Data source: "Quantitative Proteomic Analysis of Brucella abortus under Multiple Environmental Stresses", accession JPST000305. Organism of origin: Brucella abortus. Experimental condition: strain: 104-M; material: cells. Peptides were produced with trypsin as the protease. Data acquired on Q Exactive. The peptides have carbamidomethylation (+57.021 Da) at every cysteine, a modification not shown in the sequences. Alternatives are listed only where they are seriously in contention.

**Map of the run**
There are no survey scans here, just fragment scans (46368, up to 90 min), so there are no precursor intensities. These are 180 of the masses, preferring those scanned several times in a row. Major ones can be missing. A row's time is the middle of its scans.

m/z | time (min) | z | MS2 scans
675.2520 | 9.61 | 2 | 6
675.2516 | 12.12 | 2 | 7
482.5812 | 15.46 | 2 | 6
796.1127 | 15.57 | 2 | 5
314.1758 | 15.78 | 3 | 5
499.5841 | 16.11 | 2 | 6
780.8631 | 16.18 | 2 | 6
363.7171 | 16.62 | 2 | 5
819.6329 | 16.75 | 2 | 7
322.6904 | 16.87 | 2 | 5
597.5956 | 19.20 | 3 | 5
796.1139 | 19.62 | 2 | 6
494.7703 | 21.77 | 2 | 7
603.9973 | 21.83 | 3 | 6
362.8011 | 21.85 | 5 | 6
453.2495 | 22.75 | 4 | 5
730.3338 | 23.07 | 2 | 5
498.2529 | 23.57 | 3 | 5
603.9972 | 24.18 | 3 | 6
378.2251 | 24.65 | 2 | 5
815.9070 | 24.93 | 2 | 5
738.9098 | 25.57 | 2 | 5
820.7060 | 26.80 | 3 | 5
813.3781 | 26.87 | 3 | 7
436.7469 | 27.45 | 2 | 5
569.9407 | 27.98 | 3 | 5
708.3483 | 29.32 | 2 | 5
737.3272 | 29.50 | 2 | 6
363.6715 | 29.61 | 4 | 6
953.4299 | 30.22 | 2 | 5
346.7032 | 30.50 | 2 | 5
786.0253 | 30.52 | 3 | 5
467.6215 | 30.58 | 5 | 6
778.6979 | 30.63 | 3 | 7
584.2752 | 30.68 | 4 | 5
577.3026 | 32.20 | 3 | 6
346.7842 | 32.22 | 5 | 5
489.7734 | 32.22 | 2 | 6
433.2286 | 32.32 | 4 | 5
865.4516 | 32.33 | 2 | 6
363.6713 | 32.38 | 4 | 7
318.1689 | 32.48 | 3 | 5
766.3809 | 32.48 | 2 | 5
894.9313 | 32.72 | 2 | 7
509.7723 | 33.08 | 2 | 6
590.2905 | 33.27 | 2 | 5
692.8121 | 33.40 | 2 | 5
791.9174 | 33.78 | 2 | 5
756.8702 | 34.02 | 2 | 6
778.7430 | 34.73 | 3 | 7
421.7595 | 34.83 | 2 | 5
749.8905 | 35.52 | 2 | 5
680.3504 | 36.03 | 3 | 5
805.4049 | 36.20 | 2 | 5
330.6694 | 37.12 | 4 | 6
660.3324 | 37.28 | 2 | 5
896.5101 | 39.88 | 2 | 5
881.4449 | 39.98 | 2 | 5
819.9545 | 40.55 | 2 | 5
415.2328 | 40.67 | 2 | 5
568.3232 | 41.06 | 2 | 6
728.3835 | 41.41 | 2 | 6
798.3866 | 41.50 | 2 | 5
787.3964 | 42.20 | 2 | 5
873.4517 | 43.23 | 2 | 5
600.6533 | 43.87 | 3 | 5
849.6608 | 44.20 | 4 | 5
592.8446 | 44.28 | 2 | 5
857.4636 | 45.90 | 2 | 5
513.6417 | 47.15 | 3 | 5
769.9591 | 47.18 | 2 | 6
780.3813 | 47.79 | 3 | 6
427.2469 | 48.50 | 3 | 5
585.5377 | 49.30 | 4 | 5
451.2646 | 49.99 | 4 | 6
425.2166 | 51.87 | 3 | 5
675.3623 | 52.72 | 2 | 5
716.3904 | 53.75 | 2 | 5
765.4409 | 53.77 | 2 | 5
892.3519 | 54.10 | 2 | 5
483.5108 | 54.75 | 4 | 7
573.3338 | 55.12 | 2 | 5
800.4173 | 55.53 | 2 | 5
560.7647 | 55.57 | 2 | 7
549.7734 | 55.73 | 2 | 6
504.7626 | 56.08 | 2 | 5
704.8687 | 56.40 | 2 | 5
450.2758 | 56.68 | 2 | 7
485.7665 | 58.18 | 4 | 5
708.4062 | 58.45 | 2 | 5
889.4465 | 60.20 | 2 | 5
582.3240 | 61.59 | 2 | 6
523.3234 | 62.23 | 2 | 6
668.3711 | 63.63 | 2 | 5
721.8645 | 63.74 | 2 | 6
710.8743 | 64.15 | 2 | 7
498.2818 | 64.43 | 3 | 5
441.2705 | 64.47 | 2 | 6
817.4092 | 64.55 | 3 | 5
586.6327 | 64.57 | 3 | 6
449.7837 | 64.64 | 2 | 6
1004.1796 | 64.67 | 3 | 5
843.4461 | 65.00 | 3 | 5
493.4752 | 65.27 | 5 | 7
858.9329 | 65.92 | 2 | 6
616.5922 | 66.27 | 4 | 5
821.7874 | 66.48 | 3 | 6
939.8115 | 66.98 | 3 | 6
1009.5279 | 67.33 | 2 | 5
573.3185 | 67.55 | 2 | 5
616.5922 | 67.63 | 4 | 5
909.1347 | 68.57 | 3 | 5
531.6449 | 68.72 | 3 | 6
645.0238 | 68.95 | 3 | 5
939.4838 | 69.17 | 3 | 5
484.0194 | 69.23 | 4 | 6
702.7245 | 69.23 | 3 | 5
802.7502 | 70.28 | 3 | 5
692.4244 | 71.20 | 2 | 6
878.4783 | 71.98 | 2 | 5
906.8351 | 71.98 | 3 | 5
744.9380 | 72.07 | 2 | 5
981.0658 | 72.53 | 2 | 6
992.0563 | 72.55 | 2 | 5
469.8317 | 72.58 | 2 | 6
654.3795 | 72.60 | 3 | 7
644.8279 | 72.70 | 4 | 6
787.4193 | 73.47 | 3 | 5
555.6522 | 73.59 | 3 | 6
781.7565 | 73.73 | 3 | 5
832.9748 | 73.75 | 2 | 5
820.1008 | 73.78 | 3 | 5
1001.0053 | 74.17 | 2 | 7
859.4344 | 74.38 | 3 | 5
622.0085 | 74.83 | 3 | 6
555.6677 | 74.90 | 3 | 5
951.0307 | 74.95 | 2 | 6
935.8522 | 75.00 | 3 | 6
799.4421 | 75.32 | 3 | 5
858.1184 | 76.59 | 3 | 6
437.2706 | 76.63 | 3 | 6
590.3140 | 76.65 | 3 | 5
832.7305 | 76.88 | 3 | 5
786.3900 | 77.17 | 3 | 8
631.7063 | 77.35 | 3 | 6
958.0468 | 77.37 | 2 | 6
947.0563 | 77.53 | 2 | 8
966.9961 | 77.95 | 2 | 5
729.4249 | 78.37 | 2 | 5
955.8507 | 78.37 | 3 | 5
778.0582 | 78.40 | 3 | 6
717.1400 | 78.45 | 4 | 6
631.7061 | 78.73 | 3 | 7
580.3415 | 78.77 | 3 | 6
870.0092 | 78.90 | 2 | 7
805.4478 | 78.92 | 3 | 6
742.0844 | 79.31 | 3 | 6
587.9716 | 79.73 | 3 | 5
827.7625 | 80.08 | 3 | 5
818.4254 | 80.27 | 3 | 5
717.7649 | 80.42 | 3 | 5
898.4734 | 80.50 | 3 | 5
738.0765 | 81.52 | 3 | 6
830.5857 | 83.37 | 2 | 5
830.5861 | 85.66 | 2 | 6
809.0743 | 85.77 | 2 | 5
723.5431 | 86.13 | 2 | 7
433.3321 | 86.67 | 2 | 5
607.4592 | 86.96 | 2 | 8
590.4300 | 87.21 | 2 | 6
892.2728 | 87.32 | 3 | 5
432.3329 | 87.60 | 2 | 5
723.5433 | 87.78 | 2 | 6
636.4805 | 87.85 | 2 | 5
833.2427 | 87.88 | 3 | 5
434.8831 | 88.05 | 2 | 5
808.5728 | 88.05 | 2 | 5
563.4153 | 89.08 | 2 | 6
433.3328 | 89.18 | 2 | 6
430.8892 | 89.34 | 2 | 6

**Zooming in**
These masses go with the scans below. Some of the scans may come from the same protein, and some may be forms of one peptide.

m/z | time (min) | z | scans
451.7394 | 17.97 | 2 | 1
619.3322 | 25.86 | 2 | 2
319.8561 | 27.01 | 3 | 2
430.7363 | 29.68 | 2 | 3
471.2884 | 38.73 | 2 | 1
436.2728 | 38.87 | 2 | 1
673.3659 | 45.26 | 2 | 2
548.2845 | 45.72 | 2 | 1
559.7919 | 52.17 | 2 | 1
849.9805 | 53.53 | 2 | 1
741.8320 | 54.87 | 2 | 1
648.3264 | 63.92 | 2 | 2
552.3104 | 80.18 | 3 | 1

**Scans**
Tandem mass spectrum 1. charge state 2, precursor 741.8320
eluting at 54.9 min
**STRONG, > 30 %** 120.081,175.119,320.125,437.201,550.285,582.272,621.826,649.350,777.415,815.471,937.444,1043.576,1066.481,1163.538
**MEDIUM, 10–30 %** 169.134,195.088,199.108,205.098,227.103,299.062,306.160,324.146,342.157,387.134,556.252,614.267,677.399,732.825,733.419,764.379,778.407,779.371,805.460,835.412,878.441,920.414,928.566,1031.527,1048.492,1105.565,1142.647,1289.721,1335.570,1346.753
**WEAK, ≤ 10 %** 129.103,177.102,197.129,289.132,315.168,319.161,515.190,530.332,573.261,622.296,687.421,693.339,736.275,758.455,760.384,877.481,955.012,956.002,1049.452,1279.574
Candidate: FGDPECQVLMMR (confident, 99%)
Ions assigned: immonium F = 120.081, y1 = 175.119, a2 = 177.102, int. PE-CO = 199.108, b2 = 205.098, int. PE = 227.103, y2-NH3 = 289.132, y2 = 306.160, b3 = 320.125, int. PEC = 387.134, y3 = 437.201, int. PECQ = 515.190, y4 = 550.285, y9^2 = 582.272, y5 = 649.350, parent-H2O^2 = 732.825, y6-NH3 = 760.384, y6 = 777.415, y7-NH3 = 920.414, y7 = 937.444, y8-NH3 = 1049.452, y8 = 1066.481, y9 = 1163.538
Another precursor seems to contribute: HGFVDLGASGAAILR (2+), giving b2 = 195.088, b3 = 342.157, b5 = 556.252, y7 = 687.421, y8 = 758.455, y9 = 815.471, y13 = 1289.721, y14 = 1346.753

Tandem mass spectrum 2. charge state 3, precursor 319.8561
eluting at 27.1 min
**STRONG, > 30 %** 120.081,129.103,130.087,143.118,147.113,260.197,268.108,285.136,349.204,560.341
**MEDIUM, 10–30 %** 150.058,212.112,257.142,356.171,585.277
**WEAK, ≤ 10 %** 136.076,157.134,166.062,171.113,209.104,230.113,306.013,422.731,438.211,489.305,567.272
Candidate: LFHAGTALK (confident, 99%)
Ions assigned: immonium F = 120.081, y1-H2O = 129.103, y1-NH3 = 130.087, y1 = 147.113, int. HA = 209.104, int. AGT = 230.113, int. FH-CO = 257.142, y2 = 260.197, int. FH = 285.136, y7^2 = 349.204, int. FHA = 356.171, y5 = 489.305, y6 = 560.341

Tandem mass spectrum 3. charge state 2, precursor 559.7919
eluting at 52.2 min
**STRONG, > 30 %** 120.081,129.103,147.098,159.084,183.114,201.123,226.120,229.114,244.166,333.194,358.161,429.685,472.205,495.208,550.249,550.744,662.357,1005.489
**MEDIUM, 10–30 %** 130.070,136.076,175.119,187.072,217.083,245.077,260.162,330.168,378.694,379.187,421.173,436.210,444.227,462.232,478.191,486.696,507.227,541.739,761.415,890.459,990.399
Candidate: LDEVSLEWK (confident, 99%)
Ions assigned: y1-H2O = 129.103, a2 = 201.123, b2 = 229.114, a3 = 330.168, y2 = 333.194, b3 = 358.161, y3-H2O = 444.227, y3 = 462.232, y5 = 662.357, y6 = 761.415, y7 = 890.459, y8 = 1005.489

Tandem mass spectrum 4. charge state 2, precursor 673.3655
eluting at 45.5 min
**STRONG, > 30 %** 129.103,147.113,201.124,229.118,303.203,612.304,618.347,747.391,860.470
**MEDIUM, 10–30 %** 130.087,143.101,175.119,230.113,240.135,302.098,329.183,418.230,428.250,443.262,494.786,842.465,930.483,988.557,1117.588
Candidate: DLEKLESIDGVK (confident, 99%)
Ions assigned: y1-H2O = 129.103, y1-NH3 = 130.087, y1 = 147.113, a2 = 201.124, b2 = 229.118, y3 = 303.203, y4 = 418.230, y9^2 = 494.786, y6 = 618.347, y7 = 747.391, y8-H2O = 842.465, y8 = 860.470, y9 = 988.557

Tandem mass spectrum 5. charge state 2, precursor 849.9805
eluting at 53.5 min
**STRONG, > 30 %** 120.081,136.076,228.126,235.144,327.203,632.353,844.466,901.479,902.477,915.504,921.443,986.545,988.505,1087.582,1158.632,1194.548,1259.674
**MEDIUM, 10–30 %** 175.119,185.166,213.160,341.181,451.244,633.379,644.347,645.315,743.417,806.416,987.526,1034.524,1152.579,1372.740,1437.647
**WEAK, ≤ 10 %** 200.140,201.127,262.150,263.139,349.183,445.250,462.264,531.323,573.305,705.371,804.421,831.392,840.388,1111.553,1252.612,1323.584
Candidate: VLNITATAATVAQAQAR (confident, 99%)
Ions assigned: y1 = 175.119, a2 = 185.166, b2 = 213.160, b3 = 327.203, y4 = 445.250, y5 = 573.305, y6 = 644.347, y7 = 743.417, y8 = 844.466, y9 = 915.504, y10 = 986.545, y11 = 1087.582, y12 = 1158.632, y13 = 1259.674, y14 = 1372.740
Another precursor seems to contribute: YVNECLDTGWISSR (2+), giving y2 = 262.150, b2 = 263.139, y3 = 349.183, y4 = 462.264, y6 = 705.371, y7 = 806.416, y8 = 921.443, y9 = 1034.524, y12 = 1437.647

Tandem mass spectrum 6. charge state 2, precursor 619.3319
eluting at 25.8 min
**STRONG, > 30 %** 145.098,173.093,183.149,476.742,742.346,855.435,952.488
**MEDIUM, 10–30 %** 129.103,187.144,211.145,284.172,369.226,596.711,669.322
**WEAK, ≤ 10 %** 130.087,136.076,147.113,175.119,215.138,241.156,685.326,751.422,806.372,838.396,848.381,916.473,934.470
Candidate: TALPLGSAQDHK (confident, 99%)
Ions assigned: y1-H2O = 129.103, y1-NH3 = 130.087, a2 = 145.098, y1 = 147.113, b2 = 173.093, int. LP-CO = 183.149, int. LP = 211.145, y2 = 284.172, y9^2 = 476.742, y6 = 685.326, y7 = 742.346, y8-NH3 = 838.396, y8 = 855.435, y9-H2O = 934.470, y9 = 952.488

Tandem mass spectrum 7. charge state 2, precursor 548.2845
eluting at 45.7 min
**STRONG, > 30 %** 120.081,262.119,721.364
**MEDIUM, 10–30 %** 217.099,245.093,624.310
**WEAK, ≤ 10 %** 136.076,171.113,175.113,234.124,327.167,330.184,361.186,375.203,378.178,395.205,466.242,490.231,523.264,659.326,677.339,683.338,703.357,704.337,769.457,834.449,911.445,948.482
Candidate: FNIPTGAYGR (confident, 99%)
Ions assigned: immonium F = 120.081, immonium Y = 136.076, a2 = 234.124, b2-NH3 = 245.093, b2 = 262.119, int. PTGA = 327.167, y7^2 = 361.186, b3 = 375.203, y3-NH3 = 378.178, y3 = 395.205, y4 = 466.242, int. PTGAY = 490.231, y5 = 523.264, y6 = 624.310, y7-H2O = 703.357, y7-NH3 = 704.337, y7 = 721.364, y8 = 834.449

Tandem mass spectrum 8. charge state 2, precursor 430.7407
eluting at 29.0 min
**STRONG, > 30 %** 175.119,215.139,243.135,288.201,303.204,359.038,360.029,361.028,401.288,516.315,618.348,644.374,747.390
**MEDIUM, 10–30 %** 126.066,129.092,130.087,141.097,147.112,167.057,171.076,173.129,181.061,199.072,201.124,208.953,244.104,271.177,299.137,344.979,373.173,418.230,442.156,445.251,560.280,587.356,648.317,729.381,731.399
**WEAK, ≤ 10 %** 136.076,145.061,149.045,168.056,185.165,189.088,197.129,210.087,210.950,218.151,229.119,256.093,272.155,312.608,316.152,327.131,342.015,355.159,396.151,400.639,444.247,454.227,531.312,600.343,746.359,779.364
Against scan 4, this peptide measures about 485.25 Da lighter. The peaks in common include that scan's y1, y3, y4, y6 and y7.
Candidate: LESIDGVK (confident, 99%)
Ions assigned: y1-NH3 = 130.087, y1 = 147.112, a2 = 215.139, b2 = 243.135, y3 = 303.204, int. SID = 316.152, int. SIDG = 373.173, y4 = 418.230, y5 = 531.312, y6 = 618.348, y7-H2O = 729.381, y7 = 747.390
Another precursor seems to contribute: ESGADILR (2+), giving y1 = 175.119, y2 = 288.201, y3 = 401.288, y4 = 516.315, y5 = 587.356, y6 = 644.374

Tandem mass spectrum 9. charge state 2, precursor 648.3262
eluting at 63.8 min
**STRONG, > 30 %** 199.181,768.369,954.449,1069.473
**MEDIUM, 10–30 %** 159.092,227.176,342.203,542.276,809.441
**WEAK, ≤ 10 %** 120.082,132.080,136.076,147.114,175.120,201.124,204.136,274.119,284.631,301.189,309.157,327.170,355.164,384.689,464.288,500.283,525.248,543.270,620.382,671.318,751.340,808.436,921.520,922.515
Candidate: LIDWPEGFYR (confident, 99%)
Ions assigned: immonium F = 120.082, immonium Y = 136.076, immonium W = 159.092, y1 = 175.120, a2 = 199.181, b2 = 227.176, b3 = 342.203, y6^2 = 384.689, y4-NH3 = 525.248, y4 = 542.276, y5 = 671.318, y6-NH3 = 751.340, y6 = 768.369, y7 = 954.449, y8 = 1069.473
Another precursor seems to contribute: EGSVLGMGVFIGK (2+), giving y1 = 147.114, y2 = 204.136, y4 = 464.288, y6 = 620.382, y8 = 808.436, y9 = 921.520

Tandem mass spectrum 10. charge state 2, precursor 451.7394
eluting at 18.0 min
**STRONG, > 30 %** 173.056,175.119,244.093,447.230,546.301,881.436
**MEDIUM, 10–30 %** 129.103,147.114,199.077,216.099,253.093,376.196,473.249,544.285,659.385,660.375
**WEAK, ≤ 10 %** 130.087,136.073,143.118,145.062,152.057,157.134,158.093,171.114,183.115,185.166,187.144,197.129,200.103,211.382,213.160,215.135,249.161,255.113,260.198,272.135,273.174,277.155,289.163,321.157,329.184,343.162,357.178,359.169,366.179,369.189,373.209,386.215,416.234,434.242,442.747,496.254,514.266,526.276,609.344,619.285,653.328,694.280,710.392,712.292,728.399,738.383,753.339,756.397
Candidate: DGAIVASGGR (confident, 99%)
Ions assigned: int. VA-CO = 143.118, a2 = 145.062, y1-NH3 = 158.093, int. VA = 171.114, b2 = 173.056, y1 = 175.119, int. IV-CO = 185.166, int. IV = 213.160, a3 = 216.099, b3 = 244.093, y3-NH3 = 272.135, y3 = 289.163, a4 = 329.184, b4 = 357.178, y4-NH3 = 359.169, y4 = 376.196, y5 = 447.230, y6 = 546.301, b8-H2O = 653.328, y7 = 659.385

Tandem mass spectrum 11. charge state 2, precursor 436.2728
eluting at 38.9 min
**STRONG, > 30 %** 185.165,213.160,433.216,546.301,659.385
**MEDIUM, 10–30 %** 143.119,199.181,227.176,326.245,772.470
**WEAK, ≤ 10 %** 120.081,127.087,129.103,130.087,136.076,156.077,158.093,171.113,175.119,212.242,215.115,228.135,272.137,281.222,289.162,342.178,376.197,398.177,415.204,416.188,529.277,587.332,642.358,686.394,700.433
Candidate: VLLIGSGGR (confident, 99%)
Ions assigned: int. IG-CO = 143.119, y1-NH3 = 158.093, int. IG = 171.113, y1 = 175.119, a2 = 185.165, int. LL-CO = 199.181, b2 = 213.160, y2-NH3 = 215.115, int. LL = 227.176, y3-NH3 = 272.137, y3 = 289.162, b3 = 326.245, y4 = 376.197, y5-H2O = 415.204, y5-NH3 = 416.188, y5 = 433.216, y6-NH3 = 529.277, y6 = 546.301, y7-NH3 = 642.358, y7 = 659.385, y8 = 772.470

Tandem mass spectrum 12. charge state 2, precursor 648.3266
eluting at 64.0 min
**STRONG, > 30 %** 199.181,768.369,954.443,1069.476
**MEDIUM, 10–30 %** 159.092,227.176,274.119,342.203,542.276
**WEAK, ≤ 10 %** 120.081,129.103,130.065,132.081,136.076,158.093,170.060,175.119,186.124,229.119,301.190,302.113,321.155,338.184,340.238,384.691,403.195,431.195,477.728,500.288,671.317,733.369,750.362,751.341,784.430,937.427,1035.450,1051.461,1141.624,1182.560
The same precursor as scan 9 and at about the same time. Recurring here: that scan's b3, y1, y4, y5, y6, y6^2, y7 and y8.
Candidate: LIDWPEGFYR (confident, 99%)
Ions assigned: immonium F = 120.081, immonium Y = 136.076, y1-NH3 = 158.093, immonium W = 159.092, y1 = 175.119, a2 = 199.181, b2 = 227.176, int. ID = 229.119, int. DW-CO = 274.119, int. DW = 302.113, y2-NH3 = 321.155, y2 = 338.184, b3 = 342.203, y6^2 = 384.691, int. PEGF = 431.195, y7^2 = 477.728, y4 = 542.276, y5 = 671.317, y6-H2O = 750.362, y6-NH3 = 751.341, y6 = 768.369, y7-NH3 = 937.427, y7 = 954.443, y8-H2O = 1051.461, y8 = 1069.476, y9 = 1182.560

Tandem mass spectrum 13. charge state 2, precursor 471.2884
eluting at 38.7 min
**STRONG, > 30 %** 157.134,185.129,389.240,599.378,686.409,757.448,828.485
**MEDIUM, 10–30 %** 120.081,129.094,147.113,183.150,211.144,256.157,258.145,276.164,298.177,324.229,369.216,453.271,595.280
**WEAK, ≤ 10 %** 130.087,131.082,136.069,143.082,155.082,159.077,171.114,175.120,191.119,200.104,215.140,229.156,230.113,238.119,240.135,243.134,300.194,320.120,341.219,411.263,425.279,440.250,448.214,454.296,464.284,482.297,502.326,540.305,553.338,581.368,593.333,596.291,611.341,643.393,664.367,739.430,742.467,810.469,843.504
Candidate: LAASPLLEK (confident, 99%)
Ions assigned: y1-NH3 = 130.087, int. AS-CO = 131.082, int. AA = 143.082, y1 = 147.113, a2 = 157.134, int. AS = 159.077, int. PL-CO = 183.150, b2 = 185.129, int. PL = 211.144, int. LE-CO = 215.140, int. AAS = 230.113, int. LE = 243.134, y2-H2O = 258.145, int. SPL = 298.177, y5^2 = 300.194, int. PLL = 324.229, int. ASPL = 369.216, y3 = 389.240, int. SPLL = 411.263, b5 = 440.250, int. PLLE = 453.271, y4 = 502.326, b6 = 553.338, y5-H2O = 581.368, y5 = 599.378, y6 = 686.409, y7-H2O = 739.430, y7 = 757.448, y8-H2O = 810.469, y8 = 828.485

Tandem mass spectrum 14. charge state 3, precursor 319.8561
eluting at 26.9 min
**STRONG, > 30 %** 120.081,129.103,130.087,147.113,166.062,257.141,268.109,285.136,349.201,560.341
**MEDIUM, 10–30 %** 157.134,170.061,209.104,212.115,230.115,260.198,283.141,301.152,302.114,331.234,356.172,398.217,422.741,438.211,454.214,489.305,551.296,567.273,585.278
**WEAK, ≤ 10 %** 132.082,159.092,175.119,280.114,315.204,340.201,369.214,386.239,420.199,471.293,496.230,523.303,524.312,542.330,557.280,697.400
The same precursor as scan 2 and at about the same time. Recurring here: that scan's y1, y2, y5, y6 and y7^2.
Candidate: LFHAGTALK (confident, 99%)
Ions assigned: immonium F = 120.081, y1-H2O = 129.103, y1-NH3 = 130.087, y1 = 147.113, int. HA = 209.104, int. AGT = 230.115, int. FH-CO = 257.141, y2 = 260.198, int. FH = 285.136, int. AGTA = 301.152, y3 = 331.234, y7-H2O^2 = 340.201, y7^2 = 349.201, int. FHA = 356.172, b3 = 398.217, y8^2 = 422.741, y5-H2O = 471.293, y5 = 489.305, y6-H2O = 542.330, y6 = 560.341, y7 = 697.400

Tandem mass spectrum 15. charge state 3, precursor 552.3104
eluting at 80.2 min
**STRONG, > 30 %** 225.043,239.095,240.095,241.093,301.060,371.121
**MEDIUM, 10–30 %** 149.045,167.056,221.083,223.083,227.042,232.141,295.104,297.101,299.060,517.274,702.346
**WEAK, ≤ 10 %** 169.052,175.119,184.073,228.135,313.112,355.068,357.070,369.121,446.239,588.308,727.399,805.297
Candidate: LNSDLLALINAAVDGR (confident, 99%)
Ions assigned: y1 = 175.119, b2 = 228.135, y2 = 232.141, y4 = 446.239, y5 = 517.274, y6 = 588.308, y7 = 702.346, b7 = 727.399

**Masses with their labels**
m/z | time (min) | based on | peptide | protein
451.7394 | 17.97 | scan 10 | DGAIVASGGR | purD
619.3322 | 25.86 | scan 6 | TALPLGSAQDHK | purD
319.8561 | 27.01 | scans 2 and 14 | LFHAGTALK | purD
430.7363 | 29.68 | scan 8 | LESIDGVK | purD
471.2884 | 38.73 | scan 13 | LAASPLLEK | purD
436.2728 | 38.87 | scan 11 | VLLIGSGGR | purD
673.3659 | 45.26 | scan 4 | DLEKLESIDGVK | purD
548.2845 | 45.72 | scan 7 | FNIPTGAYGR | purD
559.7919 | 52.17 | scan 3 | LDEVSLEWK | purD
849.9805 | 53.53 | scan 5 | VLNITATAATVAQAQAR | purD
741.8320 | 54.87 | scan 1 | FGDPECQVLMMR | purD
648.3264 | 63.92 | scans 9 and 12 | LIDWPEGFYR | purD
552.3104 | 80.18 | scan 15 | LNSDLLALINAAVDGR | purD

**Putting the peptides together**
- Scans 1, 2, 3, 4, 5, 6, 7, 8, 9, 10, 11, 12, 13, 14 and 15: 13 peptides of Phosphoribosylamine--glycine ligase (purD, Q57EV1). These scans cover residues 3-11, 19-27, 113-122, 202-213, 287-323, 349-396 and 403-412 of its 427 residues.